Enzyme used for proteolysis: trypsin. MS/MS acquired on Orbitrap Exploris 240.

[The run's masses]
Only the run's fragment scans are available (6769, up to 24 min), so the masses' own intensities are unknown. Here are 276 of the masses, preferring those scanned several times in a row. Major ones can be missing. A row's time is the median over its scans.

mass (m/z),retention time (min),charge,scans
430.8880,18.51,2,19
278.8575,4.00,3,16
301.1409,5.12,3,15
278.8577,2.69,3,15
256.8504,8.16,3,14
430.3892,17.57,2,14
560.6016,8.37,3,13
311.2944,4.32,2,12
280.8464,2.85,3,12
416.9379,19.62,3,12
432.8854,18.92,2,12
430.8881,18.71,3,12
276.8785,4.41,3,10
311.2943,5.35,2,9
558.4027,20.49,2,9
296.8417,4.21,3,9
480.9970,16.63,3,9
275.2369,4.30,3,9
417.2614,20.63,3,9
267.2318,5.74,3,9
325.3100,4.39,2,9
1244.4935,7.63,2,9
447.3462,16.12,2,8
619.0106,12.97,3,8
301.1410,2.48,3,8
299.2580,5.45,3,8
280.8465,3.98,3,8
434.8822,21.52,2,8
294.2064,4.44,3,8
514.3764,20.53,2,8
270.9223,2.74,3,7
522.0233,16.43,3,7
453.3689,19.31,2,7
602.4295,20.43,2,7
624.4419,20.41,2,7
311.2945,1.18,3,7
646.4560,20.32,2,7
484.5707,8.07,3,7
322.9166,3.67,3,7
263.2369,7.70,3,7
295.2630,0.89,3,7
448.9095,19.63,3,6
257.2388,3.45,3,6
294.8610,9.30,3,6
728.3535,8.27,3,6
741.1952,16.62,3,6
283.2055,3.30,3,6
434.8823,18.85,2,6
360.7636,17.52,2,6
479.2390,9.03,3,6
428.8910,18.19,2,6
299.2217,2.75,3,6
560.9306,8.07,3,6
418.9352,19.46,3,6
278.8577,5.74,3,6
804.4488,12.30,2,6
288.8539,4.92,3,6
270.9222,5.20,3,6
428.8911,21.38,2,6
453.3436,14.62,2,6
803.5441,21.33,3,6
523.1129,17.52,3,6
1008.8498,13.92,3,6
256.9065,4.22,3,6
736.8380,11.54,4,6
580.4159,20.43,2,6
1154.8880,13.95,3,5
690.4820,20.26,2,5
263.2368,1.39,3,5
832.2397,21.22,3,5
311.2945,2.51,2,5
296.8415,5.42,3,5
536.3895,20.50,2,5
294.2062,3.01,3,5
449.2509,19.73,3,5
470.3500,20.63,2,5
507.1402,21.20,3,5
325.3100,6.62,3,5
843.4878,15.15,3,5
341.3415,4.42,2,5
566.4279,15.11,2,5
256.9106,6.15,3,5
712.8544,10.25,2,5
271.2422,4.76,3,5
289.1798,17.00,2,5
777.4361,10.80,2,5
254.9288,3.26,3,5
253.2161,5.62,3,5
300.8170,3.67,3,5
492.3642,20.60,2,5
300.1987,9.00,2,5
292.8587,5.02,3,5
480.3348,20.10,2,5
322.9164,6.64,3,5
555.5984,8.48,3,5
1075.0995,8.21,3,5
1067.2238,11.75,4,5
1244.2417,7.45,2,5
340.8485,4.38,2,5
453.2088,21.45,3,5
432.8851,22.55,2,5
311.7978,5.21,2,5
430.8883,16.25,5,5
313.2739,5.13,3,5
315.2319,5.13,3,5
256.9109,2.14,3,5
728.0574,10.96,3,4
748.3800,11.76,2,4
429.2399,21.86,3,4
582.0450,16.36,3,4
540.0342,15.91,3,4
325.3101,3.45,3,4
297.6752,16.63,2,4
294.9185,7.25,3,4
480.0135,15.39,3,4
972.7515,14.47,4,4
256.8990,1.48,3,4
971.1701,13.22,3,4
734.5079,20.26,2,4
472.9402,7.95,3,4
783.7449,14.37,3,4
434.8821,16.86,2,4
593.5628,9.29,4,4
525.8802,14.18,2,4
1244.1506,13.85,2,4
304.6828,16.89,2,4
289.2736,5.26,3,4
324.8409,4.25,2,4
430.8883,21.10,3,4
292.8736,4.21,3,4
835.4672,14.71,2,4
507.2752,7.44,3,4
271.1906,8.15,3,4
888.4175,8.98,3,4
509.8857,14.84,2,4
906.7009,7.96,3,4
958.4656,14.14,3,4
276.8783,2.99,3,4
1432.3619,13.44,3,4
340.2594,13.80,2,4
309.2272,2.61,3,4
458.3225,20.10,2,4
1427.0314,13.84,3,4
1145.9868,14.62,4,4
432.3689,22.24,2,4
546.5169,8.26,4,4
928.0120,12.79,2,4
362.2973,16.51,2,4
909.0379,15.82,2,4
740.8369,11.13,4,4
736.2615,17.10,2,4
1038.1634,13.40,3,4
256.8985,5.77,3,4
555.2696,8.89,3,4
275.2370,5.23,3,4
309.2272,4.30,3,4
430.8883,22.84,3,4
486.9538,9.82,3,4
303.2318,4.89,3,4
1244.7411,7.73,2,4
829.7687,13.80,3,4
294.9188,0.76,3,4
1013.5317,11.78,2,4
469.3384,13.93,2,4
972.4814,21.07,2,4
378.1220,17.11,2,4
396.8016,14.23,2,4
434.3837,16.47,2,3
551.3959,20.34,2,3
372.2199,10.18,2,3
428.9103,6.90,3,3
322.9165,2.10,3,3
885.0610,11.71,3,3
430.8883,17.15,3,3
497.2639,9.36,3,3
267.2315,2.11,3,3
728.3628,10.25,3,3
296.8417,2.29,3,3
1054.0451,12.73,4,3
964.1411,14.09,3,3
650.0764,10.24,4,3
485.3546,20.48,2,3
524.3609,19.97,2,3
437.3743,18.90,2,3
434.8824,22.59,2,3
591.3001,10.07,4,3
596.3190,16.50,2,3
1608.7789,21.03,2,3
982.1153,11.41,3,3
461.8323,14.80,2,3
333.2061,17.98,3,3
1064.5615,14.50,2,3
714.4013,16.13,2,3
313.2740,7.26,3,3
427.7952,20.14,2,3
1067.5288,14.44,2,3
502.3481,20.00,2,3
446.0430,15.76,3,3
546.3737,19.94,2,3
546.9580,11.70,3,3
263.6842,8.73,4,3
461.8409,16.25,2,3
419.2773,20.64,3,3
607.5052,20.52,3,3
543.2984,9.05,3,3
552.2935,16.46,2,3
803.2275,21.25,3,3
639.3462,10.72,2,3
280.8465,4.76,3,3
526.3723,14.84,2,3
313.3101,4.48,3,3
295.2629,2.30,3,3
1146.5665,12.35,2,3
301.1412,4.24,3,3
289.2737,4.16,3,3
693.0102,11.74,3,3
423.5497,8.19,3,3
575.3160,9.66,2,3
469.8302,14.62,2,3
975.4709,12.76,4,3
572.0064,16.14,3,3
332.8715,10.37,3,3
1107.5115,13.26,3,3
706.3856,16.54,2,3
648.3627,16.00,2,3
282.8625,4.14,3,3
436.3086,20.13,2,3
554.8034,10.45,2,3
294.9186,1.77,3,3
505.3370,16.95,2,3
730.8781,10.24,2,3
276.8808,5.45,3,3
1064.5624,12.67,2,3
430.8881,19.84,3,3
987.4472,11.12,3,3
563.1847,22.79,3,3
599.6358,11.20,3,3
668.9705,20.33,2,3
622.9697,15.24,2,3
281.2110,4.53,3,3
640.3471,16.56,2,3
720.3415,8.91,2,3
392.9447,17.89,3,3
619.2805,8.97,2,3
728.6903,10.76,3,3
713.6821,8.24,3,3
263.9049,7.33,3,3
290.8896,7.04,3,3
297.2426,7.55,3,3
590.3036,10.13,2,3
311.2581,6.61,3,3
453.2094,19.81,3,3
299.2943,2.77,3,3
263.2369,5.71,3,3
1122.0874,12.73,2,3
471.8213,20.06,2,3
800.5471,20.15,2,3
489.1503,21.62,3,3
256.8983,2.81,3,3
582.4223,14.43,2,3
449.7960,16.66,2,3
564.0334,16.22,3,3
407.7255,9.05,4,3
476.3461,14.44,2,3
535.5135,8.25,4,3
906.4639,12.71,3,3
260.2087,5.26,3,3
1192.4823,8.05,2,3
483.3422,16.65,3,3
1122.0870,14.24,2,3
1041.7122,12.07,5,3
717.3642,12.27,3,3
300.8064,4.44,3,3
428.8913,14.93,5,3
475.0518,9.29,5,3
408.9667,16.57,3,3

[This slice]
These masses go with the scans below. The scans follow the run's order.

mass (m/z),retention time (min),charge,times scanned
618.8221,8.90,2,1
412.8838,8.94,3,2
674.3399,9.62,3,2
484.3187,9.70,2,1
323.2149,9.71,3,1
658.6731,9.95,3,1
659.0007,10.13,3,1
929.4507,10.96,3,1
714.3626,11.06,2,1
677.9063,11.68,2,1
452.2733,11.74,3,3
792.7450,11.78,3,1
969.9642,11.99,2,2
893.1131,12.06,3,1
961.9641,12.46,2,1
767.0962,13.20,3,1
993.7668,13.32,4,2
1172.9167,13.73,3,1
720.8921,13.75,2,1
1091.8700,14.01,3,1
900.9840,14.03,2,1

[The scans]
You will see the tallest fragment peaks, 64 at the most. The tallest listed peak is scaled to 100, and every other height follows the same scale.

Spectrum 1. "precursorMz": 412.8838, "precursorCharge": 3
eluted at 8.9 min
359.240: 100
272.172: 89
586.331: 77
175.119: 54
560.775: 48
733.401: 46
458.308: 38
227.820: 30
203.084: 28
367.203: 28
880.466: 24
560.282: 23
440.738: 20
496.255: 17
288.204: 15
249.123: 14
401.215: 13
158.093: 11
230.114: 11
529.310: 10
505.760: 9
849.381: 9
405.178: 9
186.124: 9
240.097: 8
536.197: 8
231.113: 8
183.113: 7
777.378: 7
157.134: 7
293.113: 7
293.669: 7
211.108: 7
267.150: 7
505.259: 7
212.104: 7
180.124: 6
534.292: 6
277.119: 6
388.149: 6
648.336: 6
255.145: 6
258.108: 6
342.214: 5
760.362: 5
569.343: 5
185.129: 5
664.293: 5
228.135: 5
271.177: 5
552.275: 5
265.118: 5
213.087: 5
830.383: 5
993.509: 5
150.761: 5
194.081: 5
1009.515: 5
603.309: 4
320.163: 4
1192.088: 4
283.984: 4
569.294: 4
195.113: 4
Peptide call: VQEFFGKEPR (almost certain, 99%)
Peak identities:
175.12  y1 +R
272.17  y2 +P
401.22  y3 +E
529.31  y4 +K
586.33  y5 +G
293.67  y5 2+
733.40  y6 +F
367.20  y6 2+
880.47  y7 +F
440.74  y7 2+
1009.52  y8 +E
505.26  y8 2+
569.29  y9 2+ +Q
228.14  b2 +VQ
158.09  y1-NH3
255.15  y2-NH3
496.26  y8-H2O 2+
560.28  y9-H2O 2+
560.78  y9-NH3 2+
211.11  b2-NH3
186.12  int GK
230.11  int QE-CO
240.10  int QE-H2O
249.12  int EF-CO
258.11  int QE
277.12  int EF
405.18  int QEF

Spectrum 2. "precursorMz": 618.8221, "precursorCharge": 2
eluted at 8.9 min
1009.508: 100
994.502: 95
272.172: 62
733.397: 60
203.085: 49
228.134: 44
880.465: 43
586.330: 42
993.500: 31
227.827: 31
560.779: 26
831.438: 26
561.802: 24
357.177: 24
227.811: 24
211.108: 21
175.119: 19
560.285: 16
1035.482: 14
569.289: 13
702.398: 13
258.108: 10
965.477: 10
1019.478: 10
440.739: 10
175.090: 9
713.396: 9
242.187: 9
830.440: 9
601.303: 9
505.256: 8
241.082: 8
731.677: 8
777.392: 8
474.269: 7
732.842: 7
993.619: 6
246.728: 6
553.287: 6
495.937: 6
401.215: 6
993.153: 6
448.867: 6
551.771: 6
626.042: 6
Same neutral mass as scan 1, at another charge and at about the same time. Shared peaks include that scan's y3, y5, y6, y7, y7 2+, y8, y8 2+ and y9 2+.
Peptide call: VQEFFGKEPR (almost certain, 99%)
Peak identities:
175.12  y1 +R
272.17  y2 +P
401.22  y3 +E
586.33  y5 +GK
733.40  y6 +F
880.47  y7 +F
440.74  y7 2+
1009.51  y8 +E
505.26  y8 2+
569.29  y9 2+ +Q
228.13  b2 +VQ
357.18  b3 +E
965.48  b8
560.29  y9-H2O 2+
560.78  y9-NH3 2+
211.11  b2-NH3
258.11  int QE

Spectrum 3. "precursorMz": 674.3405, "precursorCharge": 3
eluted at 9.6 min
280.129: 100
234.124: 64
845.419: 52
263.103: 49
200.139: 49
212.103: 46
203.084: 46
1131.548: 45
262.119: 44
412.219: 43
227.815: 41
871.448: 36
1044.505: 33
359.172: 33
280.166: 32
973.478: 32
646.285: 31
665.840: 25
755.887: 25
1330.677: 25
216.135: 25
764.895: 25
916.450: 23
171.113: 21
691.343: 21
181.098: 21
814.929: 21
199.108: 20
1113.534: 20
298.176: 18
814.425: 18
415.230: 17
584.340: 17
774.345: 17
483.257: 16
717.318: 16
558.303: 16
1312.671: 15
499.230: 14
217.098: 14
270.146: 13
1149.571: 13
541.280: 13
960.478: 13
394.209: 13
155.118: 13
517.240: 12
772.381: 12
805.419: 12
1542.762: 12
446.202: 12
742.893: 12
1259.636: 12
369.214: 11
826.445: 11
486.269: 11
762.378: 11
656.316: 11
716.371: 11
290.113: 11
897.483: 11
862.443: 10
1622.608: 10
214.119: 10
Peptide call: AKPNFSAEAGASKAPTVNFN (almost certain, 99%)
Peak identities:
280.13  y2 +FN
691.34  y6
762.38  y7 +A
200.14  b2 +AK
558.30  b5 +PNF
716.37  b7 +SA
845.42  b8 +E
916.45  b9 +A
973.48  b10 +G
1044.51  b11 +A
1131.55  b12 +S
1259.64  b13 +K
1330.68  b14 +A
665.84  b14 2+
764.90  b16 2+ +PT
814.43  b17 2+ +V
871.45  b18 2+ +N
262.12  y2-H2O
263.10  y2-NH3
960.48  y9-NH3
280.17  b3-NH3
394.21  b4-NH3
541.28  b5-NH3
1113.53  b12-H2O
1312.67  b14-H2O
755.89  b16-H2O 2+
805.42  b17-H2O 2+
862.44  b18-H2O 2+
171.11  int PT-CO
181.10  int PT-H2O
199.11  int PT
212.10  int PN
214.12  int VN
216.14  int SK
270.15  int APT
298.18  int PTV
359.17  int PNF
369.21  int APTV
412.22  int PTVN
446.20  int PNFS
517.24  int PNFSA
646.29  int PNFSAE
814.93  b17 2+ isotope

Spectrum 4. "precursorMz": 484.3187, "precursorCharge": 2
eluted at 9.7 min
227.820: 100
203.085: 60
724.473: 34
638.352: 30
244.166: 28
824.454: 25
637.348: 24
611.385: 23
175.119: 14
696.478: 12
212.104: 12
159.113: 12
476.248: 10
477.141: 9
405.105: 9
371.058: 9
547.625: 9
Peptide call: IRVELIPK (highly likely, 90%)
Peak identities:
244.17  y2 +PK
611.39  b5
724.47  b6 +I
696.48  a6

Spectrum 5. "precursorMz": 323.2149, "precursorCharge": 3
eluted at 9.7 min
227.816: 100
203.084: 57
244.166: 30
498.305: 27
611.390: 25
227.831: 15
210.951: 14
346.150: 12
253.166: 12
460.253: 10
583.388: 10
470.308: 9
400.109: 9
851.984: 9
Peptide call: IRVELIPK (highly likely, 90%)
Peak identities:
244.17  y2 +PK
498.31  b4
611.39  b5 +L
253.17  b2-NH3
470.31  a4
583.39  a5

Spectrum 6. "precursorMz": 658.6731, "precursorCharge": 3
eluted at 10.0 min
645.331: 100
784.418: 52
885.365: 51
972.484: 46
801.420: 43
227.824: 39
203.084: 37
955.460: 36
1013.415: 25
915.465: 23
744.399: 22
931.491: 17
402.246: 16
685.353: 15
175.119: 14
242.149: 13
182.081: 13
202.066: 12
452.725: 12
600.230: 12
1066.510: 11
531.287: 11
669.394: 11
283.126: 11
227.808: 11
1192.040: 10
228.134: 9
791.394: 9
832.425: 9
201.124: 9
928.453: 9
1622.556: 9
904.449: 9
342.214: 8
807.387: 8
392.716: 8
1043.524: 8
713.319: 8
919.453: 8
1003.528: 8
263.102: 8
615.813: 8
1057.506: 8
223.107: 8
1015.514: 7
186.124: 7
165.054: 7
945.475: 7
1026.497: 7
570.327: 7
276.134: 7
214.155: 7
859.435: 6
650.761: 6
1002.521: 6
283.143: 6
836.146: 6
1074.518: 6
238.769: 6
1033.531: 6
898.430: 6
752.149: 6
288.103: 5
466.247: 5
Peptide call: VGGKVEVDFAGNGVNENLR (almost certain, 99%)
Peak identities:
175.12  y1 +R
402.25  y3 +NL
531.29  y4 +E
645.33  y5 +N
744.40  y6 +V
801.42  y7 +G
915.47  y8 +N
972.48  y9 +G
1043.52  y10 +A
342.21  b4
570.33  b6 +VE
669.39  b7 +V
784.42  b8 +D
392.72  b8 2+
931.49  b9 +F
466.25  b9 2+
1002.52  b10 +A
615.81  b13 2+ +GNG
898.43  y8-NH3
955.46  y9-NH3
1026.50  y10-NH3
186.12  a3
228.13  int NL
263.10  int DF
276.13  int FAG
1003.53  b10 isotope

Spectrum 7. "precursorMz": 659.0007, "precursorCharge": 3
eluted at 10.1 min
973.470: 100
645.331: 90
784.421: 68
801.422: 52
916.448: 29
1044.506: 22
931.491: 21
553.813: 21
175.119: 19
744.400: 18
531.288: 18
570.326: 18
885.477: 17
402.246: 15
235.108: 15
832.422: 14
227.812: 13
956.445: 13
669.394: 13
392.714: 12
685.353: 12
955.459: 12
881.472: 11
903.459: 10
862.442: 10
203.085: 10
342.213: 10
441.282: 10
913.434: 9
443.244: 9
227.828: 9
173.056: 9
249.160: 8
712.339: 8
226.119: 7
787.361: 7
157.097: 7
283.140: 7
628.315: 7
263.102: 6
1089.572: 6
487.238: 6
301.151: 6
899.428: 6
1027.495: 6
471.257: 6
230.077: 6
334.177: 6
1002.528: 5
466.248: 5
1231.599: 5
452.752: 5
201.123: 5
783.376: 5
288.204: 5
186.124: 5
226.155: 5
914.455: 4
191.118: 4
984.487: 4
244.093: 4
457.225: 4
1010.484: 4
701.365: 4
Relative to scan 6, the neutral mass is about 0.98 Da heavier. The peaks in common include scan 6's b9 2+, b10, y1, y3, y4, y5, y6 and y7. Moved by the same mass: scan 6's y8 to 916.45, y9 to 973.47, y10 to 1044.51.
Peptide call: VGGKVEVDFAGN[Deamidated]GVNENLR (almost certain, 99%)
Peak identities:
175.12  y1 +R
288.20  y2 +L
402.25  y3 +N
531.29  y4 +E
645.33  y5 +N
744.40  y6 +V
801.42  y7 +G
916.45  y8 +N[Deamidated]
973.47  y9 +G
487.24  y9 2+
1044.51  y10 +A
157.10  b2 +VG
342.21  b4 +GK
441.28  b5 +V
570.33  b6 +E
669.39  b7 +V
784.42  b8 +D
392.71  b8 2+
931.49  b9 +F
466.25  b9 2+
1002.53  b10 +A
1231.60  b13 +GN[Deamidated]G
899.43  y8-NH3
955.46  y9-H2O
956.45  y9-NH3
914.46  b9-NH3
186.12  a3
173.06  int GN[Deamidated]
230.08  int GN[Deamidated]G
235.11  int DF-CO
244.09  int NE
263.10  int DF

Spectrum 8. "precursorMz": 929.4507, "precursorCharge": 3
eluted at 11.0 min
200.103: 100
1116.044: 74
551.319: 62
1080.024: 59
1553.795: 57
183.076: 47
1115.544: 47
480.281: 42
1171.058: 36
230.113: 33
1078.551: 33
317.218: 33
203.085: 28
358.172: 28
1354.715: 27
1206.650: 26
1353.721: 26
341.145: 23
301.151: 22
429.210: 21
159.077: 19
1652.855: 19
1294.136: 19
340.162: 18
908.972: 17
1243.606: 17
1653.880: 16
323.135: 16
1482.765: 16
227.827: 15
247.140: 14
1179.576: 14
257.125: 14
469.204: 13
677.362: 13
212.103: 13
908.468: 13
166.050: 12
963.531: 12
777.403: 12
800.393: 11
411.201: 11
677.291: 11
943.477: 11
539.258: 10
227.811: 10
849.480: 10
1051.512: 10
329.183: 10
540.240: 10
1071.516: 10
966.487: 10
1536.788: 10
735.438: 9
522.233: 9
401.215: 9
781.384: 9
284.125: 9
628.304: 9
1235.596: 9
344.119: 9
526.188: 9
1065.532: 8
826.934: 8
Peptide call: AQTGAQAGGNDYVAEFKDNNAIAYGLK (almost certain, 99%)
Peak identities:
317.22  y3 +GLK
480.28  y4 +Y
551.32  y5 +A
735.44  y7 +AI
849.48  y8 +N
963.53  y9 +N
1078.55  y10 +D
1206.65  y11 +K
1353.72  y12 +F
677.36  y12 2+
1482.77  y13 +E
1553.80  y14 +A
777.40  y14 2+
1652.86  y15 +V
826.93  y15 2+
908.47  y16 2+ +Y
1051.51  y19 2+ +GND
1080.02  y20 2+ +G
1115.54  y21 2+ +A
1179.58  y22 2+ +Q
1243.61  y24 2+ +GA
1294.14  y25 2+ +T
200.10  b2 +AQ
301.15  b3 +T
358.17  b4 +G
429.21  b5 +A
628.30  b7 +QA
1536.79  y14-NH3
1071.52  y20-NH3 2+
1171.06  y22-NH3 2+
183.08  b2-NH3
284.13  b3-NH3
340.16  b4-H2O
341.15  b4-NH3
411.20  b5-H2O
539.26  b6-H2O
540.24  b6-NH3
401.22  a5
159.08  int TG
212.10  int QT-H2O
230.11  int QT
257.13  int GAQ
344.12  int DNN
908.97  y16 2+ isotope
1116.04  y21 2+ isotope
1354.72  y12 isotope

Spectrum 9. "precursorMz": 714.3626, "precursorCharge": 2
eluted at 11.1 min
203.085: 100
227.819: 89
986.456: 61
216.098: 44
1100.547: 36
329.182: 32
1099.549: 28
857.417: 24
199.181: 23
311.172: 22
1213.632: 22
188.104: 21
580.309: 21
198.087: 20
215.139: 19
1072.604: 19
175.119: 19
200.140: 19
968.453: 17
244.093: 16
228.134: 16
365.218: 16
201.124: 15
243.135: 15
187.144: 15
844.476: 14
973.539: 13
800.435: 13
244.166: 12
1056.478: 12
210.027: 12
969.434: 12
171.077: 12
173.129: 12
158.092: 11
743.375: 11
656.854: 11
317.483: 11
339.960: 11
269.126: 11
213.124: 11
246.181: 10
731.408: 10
Peptide call: NTLIENYGSAFAK (almost certain, 99%)
Peak identities:
365.22  y3 +FAK
580.31  y6 +GSA
743.38  y7 +Y
857.42  y8 +N
986.46  y9 +E
1099.55  y10 +I
216.10  b2 +NT
329.18  b3 +L
200.14  y2-H2O
201.12  y2-NH3
968.45  y9-H2O
969.43  y9-NH3
198.09  b2-H2O
311.17  b3-H2O
188.10  a2
1100.55  y10 isotope

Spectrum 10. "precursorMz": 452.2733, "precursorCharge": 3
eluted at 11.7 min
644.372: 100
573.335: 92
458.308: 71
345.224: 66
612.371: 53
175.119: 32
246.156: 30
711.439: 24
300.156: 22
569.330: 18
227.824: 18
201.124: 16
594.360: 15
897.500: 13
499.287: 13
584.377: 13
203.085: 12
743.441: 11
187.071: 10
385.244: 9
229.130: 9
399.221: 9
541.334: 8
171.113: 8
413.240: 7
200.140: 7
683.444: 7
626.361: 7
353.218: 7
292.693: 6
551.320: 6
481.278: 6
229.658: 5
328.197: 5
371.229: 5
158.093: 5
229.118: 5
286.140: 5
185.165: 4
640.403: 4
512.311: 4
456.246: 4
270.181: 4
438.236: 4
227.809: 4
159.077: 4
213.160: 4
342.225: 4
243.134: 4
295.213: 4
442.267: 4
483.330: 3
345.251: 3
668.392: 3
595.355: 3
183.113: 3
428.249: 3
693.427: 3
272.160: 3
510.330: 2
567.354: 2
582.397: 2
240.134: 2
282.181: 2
Peptide call: AKLEGLVADLVAR (almost certain, 99%)
Peak identities:
175.12  y1 +R
246.16  y2 +A
345.22  y3 +V
458.31  y4 +L
229.66  y4 2+
573.34  y5 +D
644.37  y6 +A
743.44  y7 +V
200.14  b2 +AK
442.27  b4 +LE
499.29  b5 +G
612.37  b6 +L
711.44  b7 +V
897.50  b9 +AD
158.09  y1-NH3
229.13  y2-NH3
328.20  y3-NH3
626.36  y6-H2O
569.33  y11-H2O 2+
183.11  b2-NH3
295.21  b3-H2O
481.28  b5-H2O
594.36  b6-H2O
693.43  b7-H2O
584.38  a6
683.44  a7
159.08  int EG-CO
171.11  int GL
185.17  int LV-CO
187.07  int EG
201.12  int DL-CO
213.16  int LV
229.12  int DL
243.13  int LE
270.18  int GLV
286.14  int VAD
300.16  int LEG
353.22  int KLE-H2O
371.23  int KLE
399.22  int EGLV
413.24  int LEGL
428.25  int KLEG

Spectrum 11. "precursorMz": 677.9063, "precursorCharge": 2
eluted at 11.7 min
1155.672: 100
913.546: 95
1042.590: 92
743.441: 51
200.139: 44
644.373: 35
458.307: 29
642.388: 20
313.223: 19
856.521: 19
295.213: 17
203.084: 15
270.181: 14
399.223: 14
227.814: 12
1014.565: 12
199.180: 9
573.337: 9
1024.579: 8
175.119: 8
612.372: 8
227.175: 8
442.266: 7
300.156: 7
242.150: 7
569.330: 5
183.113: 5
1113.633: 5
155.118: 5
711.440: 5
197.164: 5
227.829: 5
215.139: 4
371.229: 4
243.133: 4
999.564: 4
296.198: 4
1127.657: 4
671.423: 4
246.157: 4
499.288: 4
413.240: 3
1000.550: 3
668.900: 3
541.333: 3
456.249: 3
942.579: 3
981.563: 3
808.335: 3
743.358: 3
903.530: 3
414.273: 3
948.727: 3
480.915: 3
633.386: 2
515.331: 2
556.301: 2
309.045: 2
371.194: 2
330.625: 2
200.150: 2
Same neutral mass as scan 10, in a different charge state and at about the same time. The peaks in common include scan 10's b6, b7, y1, y2, y4, y5, y6 and y7.
Peptide call: AKLEGLVADLVAR (almost certain, 99%)
Peak identities:
175.12  y1 +R
246.16  y2 +A
458.31  y4 +LV
573.34  y5 +D
644.37  y6 +A
743.44  y7 +V
856.52  y8 +L
913.55  y9 +G
1042.59  y10 +E
1155.67  y11 +L
642.39  y12 2+ +K
200.14  b2 +AK
313.22  b3 +L
442.27  b4 +E
499.29  b5 +G
612.37  b6 +L
711.44  b7 +V
1024.58  y10-H2O
569.33  y11-H2O 2+
633.39  y12-H2O 2+
183.11  b2-NH3
295.21  b3-H2O
296.20  b3-NH3
414.27  a4
668.90  parent-H2O 2+
215.14  int LE-CO
243.13  int LE
270.18  int GLV
300.16  int LEG
371.23  int KLE
399.22  int EGLV
413.24  int LEGL

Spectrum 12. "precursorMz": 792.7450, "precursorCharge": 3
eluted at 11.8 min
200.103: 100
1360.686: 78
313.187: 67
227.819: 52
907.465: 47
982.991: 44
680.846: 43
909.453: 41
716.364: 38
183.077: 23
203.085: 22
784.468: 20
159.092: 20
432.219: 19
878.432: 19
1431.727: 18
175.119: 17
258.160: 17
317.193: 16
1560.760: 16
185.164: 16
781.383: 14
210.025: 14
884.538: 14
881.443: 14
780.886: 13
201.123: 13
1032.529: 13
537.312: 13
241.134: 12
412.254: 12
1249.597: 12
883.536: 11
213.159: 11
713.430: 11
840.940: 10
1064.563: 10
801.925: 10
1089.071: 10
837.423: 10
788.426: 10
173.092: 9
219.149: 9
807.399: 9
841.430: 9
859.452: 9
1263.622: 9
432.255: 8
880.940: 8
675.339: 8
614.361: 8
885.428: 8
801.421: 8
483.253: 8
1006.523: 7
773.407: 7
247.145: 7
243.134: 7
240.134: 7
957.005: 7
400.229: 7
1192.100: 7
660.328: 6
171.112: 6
Peptide call: AQLVFGSIEAPAGEKAFIDDAAR (almost certain, 99%)
Peak identities:
175.12  y1 +R
317.19  y3 +AA
432.22  y4 +D
660.33  y6 +ID
807.40  y7 +F
878.43  y8 +A
1006.52  y9 +K
1263.62  y12 +AGE
1360.69  y13 +P
680.85  y13 2+
1431.73  y14 +A
716.36  y14 2+
1560.76  y15 +E
780.89  y15 2+
837.42  y16 2+ +I
880.94  y17 2+ +S
909.45  y18 2+ +G
982.99  y19 2+ +F
1032.53  y20 2+ +V
1089.07  y21 2+ +L
200.10  b2 +AQ
313.19  b3 +L
412.25  b4 +V
183.08  b2-NH3
185.16  int LV-CO
201.12  int SI
213.16  int LV
219.15  int VF-CO
240.13  int APA
243.13  int IE
247.15  int VF
483.25  int PAGEK
781.38  y15 2+ isotope
881.44  y17 2+ isotope

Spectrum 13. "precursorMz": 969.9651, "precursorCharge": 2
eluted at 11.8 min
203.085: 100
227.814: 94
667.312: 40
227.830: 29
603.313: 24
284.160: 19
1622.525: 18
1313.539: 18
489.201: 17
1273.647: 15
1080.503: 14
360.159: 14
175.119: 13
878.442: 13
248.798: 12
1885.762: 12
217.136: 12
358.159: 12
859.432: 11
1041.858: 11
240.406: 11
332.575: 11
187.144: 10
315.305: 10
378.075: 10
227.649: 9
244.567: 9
Peptide call: MLDEIGTVENVAPFM[Oxidation]EK (highly likely, 90%)
Peak identities:
667.31  y5
1080.50  y9
360.16  b3 +MLD
489.20  b4 +E
603.31  y5-CH4SO
1273.65  y12-CH4SO
217.14  a2

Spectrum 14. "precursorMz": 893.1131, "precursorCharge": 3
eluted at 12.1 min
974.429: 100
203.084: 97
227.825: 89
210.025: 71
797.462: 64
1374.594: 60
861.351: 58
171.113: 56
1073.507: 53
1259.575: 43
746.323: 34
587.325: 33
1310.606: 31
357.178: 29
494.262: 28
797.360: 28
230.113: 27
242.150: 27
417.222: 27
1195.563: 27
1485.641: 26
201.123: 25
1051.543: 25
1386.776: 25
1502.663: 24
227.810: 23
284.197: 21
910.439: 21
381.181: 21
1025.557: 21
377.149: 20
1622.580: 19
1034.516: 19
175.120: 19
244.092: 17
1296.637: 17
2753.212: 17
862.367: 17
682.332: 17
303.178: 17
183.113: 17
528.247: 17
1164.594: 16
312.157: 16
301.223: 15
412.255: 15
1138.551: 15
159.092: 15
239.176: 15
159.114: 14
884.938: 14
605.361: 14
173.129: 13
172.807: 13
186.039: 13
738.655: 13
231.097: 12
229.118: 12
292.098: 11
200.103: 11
Peptide call: SKLLYGYIDSSDFYNNPIAVQNR (highly likely, 85%); else something unlisted (less likely, 15%)
Peak identities:
175.12  y1 +R
417.22  y3 +QN
587.33  y5 +AV
797.46  y7 +PI
1025.56  y9 +NN
605.36  b5
301.22  a3

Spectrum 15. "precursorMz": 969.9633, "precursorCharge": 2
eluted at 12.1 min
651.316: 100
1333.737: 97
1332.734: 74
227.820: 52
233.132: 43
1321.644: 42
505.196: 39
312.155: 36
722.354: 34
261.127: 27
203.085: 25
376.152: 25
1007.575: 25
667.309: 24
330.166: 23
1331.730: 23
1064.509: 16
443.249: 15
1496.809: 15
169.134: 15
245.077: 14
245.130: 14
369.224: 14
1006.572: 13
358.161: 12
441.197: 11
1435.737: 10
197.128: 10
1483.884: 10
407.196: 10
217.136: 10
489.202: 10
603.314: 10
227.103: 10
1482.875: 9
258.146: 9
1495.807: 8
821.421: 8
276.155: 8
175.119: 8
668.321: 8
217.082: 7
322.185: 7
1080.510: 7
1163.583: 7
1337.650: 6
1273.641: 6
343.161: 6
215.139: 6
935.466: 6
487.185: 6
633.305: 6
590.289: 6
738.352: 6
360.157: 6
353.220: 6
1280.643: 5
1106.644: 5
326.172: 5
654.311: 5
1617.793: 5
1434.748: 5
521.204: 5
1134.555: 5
Peptide call: M[Oxidation]LDEIGTVENVAPFMEK (almost certain, 99%)
Peak identities:
276.16  y2 +EK
407.20  y3 +M
651.32  y5 +PF
722.35  y6 +A
821.42  y7 +V
935.47  y8 +N
1064.51  y9 +E
1163.58  y10 +V
1321.64  y12 +GT
261.13  b2 +M[Oxidation]L
376.15  b3 +D
505.20  b4 +E
258.15  y2-H2O
633.31  y5-H2O
197.13  b2-CH4SO
312.16  b3-CH4SO
441.20  b4-CH4SO
487.19  b4-H2O
233.13  a2
330.17  int TVE
343.16  int VEN
358.16  int LDE

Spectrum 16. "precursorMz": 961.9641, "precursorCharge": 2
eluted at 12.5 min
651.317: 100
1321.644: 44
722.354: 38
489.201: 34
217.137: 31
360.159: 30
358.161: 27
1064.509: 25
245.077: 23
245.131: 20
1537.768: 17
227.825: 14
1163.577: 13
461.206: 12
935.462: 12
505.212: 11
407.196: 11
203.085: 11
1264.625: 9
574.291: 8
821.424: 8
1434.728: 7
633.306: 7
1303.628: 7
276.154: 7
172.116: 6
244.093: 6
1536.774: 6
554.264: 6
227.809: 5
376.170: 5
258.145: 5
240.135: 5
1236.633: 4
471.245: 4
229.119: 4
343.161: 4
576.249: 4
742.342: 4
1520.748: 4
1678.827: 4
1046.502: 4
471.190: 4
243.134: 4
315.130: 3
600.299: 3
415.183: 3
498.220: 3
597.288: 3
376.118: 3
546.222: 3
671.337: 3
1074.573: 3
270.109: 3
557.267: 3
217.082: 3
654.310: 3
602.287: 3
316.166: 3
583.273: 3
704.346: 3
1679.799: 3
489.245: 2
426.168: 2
Against scan 15, this peptide measures about 16.00 Da lighter. Shared peaks include that scan's y3, y5, y6, y7, y8, y9, y10 and y12. Shifted by that mass: scan 15's b2 to 245.13, b3 to 360.16, b4 to 489.20.
Peptide call: MLDEIGTVENVAPFMEK (almost certain, 99%)
Peak identities:
276.15  y2 +EK
407.20  y3 +M
554.26  y4 +F
651.32  y5 +P
722.35  y6 +A
821.42  y7 +V
935.46  y8 +N
1064.51  y9 +E
1163.58  y10 +V
1264.63  y11 +T
1321.64  y12 +G
1434.73  y13 +I
245.13  b2 +ML
360.16  b3 +D
489.20  b4 +E
602.29  b5 +I
258.15  y2-H2O
633.31  y5-H2O
704.35  y6-H2O
1046.50  y9-H2O
1303.63  y12-H2O
471.19  b4-H2O
742.34  b7-H2O
217.14  a2
461.21  a4
574.29  a5
217.08  int DE-CO
229.12  int LD
243.13  int EI
244.09  int EN
245.08  int DE
316.17  int APF
343.16  int VEN
358.16  int LDE
376.17  int PFM
415.18  int DEIG
471.25  int LDEI
505.21  int PFME

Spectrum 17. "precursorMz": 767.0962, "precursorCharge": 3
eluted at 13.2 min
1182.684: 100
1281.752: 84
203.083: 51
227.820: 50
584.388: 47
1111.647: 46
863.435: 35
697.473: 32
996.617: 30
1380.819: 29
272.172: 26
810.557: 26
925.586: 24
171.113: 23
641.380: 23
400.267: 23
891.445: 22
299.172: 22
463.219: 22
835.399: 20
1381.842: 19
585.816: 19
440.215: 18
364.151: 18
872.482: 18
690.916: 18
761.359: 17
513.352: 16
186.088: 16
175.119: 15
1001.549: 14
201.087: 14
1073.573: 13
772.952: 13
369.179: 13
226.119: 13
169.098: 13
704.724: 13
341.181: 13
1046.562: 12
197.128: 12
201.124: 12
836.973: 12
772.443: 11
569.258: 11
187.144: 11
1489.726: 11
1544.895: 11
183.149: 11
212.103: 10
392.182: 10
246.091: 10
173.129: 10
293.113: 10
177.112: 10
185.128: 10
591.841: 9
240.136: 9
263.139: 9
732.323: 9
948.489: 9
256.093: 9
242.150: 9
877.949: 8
Peptide call: GLQGSLAEYVVADADLIALKPR (almost certain, 99%)
Peak identities:
175.12  y1 +R
272.17  y2 +P
400.27  y3 +K
513.35  y4 +L
584.39  y5 +A
697.47  y6 +I
810.56  y7 +L
925.59  y8 +D
996.62  y9 +A
1111.65  y10 +D
1182.68  y11 +A
591.84  y11 2+
1281.75  y12 +V
641.38  y12 2+
1380.82  y13 +V
690.92  y13 2+
772.44  y14 2+ +Y
836.97  y15 2+ +E
872.48  y16 2+ +A
171.11  b2 +GL
299.17  b3 +Q
1489.73  b15
173.13  int SL-CO
185.13  int LA
186.09  int QG
201.09  int AE
201.12  int SL
242.15  int LQ
263.14  int YV
293.11  int EY
364.15  int AEY
392.18  int EYV
463.22  int AEYV
772.95  y14 2+ isotope

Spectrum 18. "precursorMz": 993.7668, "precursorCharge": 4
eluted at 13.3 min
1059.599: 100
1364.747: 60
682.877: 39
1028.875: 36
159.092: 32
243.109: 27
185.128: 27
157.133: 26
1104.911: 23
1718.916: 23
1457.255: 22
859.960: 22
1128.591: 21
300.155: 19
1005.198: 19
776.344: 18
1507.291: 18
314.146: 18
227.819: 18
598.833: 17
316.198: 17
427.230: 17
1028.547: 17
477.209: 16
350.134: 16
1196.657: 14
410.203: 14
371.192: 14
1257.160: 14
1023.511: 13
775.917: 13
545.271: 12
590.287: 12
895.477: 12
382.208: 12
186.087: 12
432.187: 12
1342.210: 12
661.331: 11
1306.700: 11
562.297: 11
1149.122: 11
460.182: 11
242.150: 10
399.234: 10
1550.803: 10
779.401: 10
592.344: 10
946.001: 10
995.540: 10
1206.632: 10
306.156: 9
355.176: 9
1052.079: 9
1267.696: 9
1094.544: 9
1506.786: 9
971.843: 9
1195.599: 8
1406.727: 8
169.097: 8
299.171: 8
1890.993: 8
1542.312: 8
Peptide call: LAGGQYADIAVTEAVTDGHLVTAPAWPAHPAWLAQFVK (about even, 50%); else IAGGQYADIAVTEAVTDGHLVTAPAWPAHPAWLAQFVK (about even, 50%)
Peak identities (first sequence):
592.34  y5
1059.60  y9
1196.66  y10 +H
598.83  y10 2+
1267.70  y11 +A
1364.75  y12 +P
682.88  y12 2+
775.92  y13 2+ +W
1718.92  y15 +PA
859.96  y15 2+
895.48  y16 2+ +A
1890.99  y17 +T
946.00  y17 2+
995.54  y18 2+ +V
1052.08  y19 2+ +L
1149.12  y21 2+ +GH
1206.63  y22 2+ +D
1257.16  y23 2+ +T
1306.70  y24 2+ +V
1342.21  y25 2+ +A
1406.73  y26 2+ +E
971.84  y27 3+ +T
1506.79  y28 2+ +V
1542.31  y29 2+ +A
1028.55  y29 3+
185.13  b2 +LA
242.15  b3 +G
299.17  b4 +G
427.23  b5 +Q
590.29  b6 +Y
661.33  b7 +A
410.20  b5-NH3
157.13  a2
399.23  a5
562.30  a6
169.10  int AP
186.09  int GQ
243.11  int GGQ
300.16  int ADI
306.16  int PAH
314.15  int AGGQ
350.13  int YAD
355.18  int PAW
371.19  int ADIA
159.09  imm W
1028.88  y29 3+ isotope
1507.29  y28 2+ isotope

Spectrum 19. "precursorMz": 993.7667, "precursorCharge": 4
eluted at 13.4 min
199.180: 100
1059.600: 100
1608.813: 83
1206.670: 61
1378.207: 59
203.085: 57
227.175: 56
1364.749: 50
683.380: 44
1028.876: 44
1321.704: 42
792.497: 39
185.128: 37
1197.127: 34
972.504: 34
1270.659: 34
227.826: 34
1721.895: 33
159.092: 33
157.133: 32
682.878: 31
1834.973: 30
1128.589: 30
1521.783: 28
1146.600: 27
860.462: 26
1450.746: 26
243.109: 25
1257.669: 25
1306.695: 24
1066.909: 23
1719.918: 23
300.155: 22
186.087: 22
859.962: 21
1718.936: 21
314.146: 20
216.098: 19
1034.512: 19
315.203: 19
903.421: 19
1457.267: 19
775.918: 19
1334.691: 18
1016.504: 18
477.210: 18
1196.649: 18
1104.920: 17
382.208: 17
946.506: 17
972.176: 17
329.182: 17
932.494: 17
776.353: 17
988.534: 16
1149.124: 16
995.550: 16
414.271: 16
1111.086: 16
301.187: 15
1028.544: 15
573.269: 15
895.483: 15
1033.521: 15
Peptide call: LAGGQYADIAVTEAVTDGHLVTAPAWPAHPAWLAQFVK (about even, 45%); else IAGGQYADIAVTEAVTDGHLVTAPAWPAHPAWLAQFVK (about even, 45%)
Peak identities (first sequence):
1059.60  y9
1196.65  y10 +H
1364.75  y12 +PA
682.88  y12 2+
775.92  y13 2+ +W
1718.94  y15 +PA
859.96  y15 2+
895.48  y16 2+ +A
995.55  y18 2+ +VT
1149.12  y21 2+ +GHL
1306.70  y24 2+ +VTD
1457.27  y27 2+ +TEA
1028.54  y29 3+ +AV
185.13  b2 +LA
776.35  b8
573.27  b6-NH3
157.13  a2
186.09  int AGG
243.11  int GGQ
300.16  int ADI
314.15  int AGGQ
159.09  imm W
683.38  y12 2+ isotope
860.46  y15 2+ isotope
1028.88  y29 3+ isotope

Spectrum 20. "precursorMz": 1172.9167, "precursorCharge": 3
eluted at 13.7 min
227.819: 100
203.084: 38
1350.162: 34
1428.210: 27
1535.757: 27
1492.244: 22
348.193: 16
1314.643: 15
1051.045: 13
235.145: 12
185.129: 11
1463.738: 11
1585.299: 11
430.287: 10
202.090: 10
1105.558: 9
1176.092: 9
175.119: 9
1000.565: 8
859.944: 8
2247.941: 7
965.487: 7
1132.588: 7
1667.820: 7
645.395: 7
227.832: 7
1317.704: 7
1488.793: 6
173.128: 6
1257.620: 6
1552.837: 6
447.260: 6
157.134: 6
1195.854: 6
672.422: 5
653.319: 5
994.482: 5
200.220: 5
Peptide call: AIYVSGAGVANYSYGLPDLGMTSLDDVLEDVRR (highly likely, 90%)
Peak identities:
175.12  y1 +R
430.29  y3 +VR
859.94  y15 2+
1051.05  y19 2+
1132.59  y20 2+ +Y
1176.09  y21 2+ +S
1257.62  y22 2+ +Y
1314.64  y23 2+ +N
1350.16  y24 2+ +A
1428.21  y26 2+ +GV
1463.74  y27 2+ +A
1492.24  y28 2+ +G
1535.76  y29 2+ +S
1585.30  y30 2+ +V
185.13  b2 +AI
348.19  b3 +Y
447.26  b4 +V
157.13  a2

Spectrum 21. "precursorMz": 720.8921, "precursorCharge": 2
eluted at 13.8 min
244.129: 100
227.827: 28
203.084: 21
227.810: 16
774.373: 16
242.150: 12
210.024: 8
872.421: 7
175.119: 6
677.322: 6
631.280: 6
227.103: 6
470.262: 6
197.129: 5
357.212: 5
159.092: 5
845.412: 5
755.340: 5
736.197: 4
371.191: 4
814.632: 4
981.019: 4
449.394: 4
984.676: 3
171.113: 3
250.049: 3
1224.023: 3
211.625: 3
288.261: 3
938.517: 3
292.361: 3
Peptide call: GALVEMDGVVIIPQ (highly likely, 90%)
Peak identities:
244.13  y2 +PQ
357.21  y3 +I
242.15  b3 +GAL
470.26  b5 +VE
872.42  b9
227.10  y2-NH3
755.34  b8-H2O
371.19  int DGVV

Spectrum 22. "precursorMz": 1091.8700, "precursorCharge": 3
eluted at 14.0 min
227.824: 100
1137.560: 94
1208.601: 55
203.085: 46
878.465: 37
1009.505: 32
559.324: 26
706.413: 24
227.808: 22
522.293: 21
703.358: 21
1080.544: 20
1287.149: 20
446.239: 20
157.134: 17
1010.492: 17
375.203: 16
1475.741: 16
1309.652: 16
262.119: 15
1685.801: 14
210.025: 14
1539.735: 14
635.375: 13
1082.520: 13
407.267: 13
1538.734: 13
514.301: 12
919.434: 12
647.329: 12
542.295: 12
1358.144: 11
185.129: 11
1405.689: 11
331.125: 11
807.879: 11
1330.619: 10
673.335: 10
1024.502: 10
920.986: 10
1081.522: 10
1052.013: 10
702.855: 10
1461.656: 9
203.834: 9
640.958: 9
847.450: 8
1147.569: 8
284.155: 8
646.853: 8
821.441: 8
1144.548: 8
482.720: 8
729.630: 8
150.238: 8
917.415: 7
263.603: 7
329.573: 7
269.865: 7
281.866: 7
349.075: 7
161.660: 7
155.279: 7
Peptide call: ALFNLMNDTQKQALFDNTAGAMGDALDFIK (almost certain, 99%)
Peak identities:
407.27  y3 +FIK
522.29  y4 +D
635.38  y5 +L
706.41  y6 +A
821.44  y7 +D
878.47  y8 +G
1009.51  y9 +M
1080.54  y10 +A
1137.56  y11 +G
1208.60  y12 +A
1309.65  y13 +T
1538.73  y15 +DN
1685.80  y16 +F
1358.14  y25 2+
185.13  b2 +AL
446.24  b4 +FN
559.32  b5 +L
919.43  b8 +MND
702.86  b12 2+
1475.74  b13 +A
1405.69  y14-H2O
542.30  b5-NH3
673.34  b6-NH3
1024.50  b18-H2O 2+
157.13  a2
203.09  int AM
262.12  int FN
331.13  int NDT
375.20  int LFN
1539.74  y15 isotope

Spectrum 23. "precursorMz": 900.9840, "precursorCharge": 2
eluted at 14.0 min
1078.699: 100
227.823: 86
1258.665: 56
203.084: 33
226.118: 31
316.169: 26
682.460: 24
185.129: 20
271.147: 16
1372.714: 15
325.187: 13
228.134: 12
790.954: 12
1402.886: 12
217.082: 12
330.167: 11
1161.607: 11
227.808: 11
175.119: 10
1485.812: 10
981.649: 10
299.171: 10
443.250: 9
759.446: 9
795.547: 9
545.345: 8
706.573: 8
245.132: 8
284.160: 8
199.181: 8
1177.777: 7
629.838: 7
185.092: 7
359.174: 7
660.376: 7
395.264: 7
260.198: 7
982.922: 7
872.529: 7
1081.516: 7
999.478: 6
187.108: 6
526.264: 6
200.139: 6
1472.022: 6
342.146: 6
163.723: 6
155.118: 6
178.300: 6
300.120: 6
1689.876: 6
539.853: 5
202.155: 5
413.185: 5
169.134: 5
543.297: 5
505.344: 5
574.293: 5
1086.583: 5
Peptide call: LAMLNPSDSIVDWVLK (almost certain, 99%)
Peak identities:
260.20  y2 +LK
545.35  y4 +WV
660.38  y5 +D
759.45  y6 +V
872.53  y7 +I
1161.61  y10 +SDS
1258.67  y11 +P
629.84  y11 2+
1372.71  y12 +N
185.13  b2 +LA
316.17  b3 +M
543.30  b5 +LN
300.12  int PSD
325.19  int LNP
359.17  int MLN

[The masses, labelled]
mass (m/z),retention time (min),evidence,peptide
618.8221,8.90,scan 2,VQEFFGKEPR
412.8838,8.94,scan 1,VQEFFGKEPR
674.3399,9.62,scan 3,AKPNFSAEAGASKAPTVNFN
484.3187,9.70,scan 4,IRVELIPK
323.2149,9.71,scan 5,IRVELIPK
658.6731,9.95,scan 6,VGGKVEVDFAGNGVNENLR
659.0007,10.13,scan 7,VGGKVEVDFAGN[Deamidated]GVNENLR
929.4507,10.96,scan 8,AQTGAQAGGNDYVAEFKDNNAIAYGLK
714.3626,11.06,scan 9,NTLIENYGSAFAK
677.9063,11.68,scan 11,AKLEGLVADLVAR
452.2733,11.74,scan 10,AKLEGLVADLVAR
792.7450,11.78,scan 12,AQLVFGSIEAPAGEKAFIDDAAR
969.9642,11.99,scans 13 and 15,M[Oxidation]LDEIGTVENVAPFMEK
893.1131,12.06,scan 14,SKLLYGYIDSSDFYNNPIAVQNR
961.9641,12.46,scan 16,MLDEIGTVENVAPFMEK
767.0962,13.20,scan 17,GLQGSLAEYVVADADLIALKPR
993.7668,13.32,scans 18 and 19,LAGGQYADIAVTEAVTDGHLVTAPAWPAHPAWLAQFVK (I or L uncertain)
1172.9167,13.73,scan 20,AIYVSGAGVANYSYGLPDLGMTSLDDVLEDVRR
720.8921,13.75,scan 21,GALVEMDGVVIIPQ
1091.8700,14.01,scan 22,ALFNLMNDTQKQALFDNTAGAMGDALDFIK
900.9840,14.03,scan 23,LAMLNPSDSIVDWVLK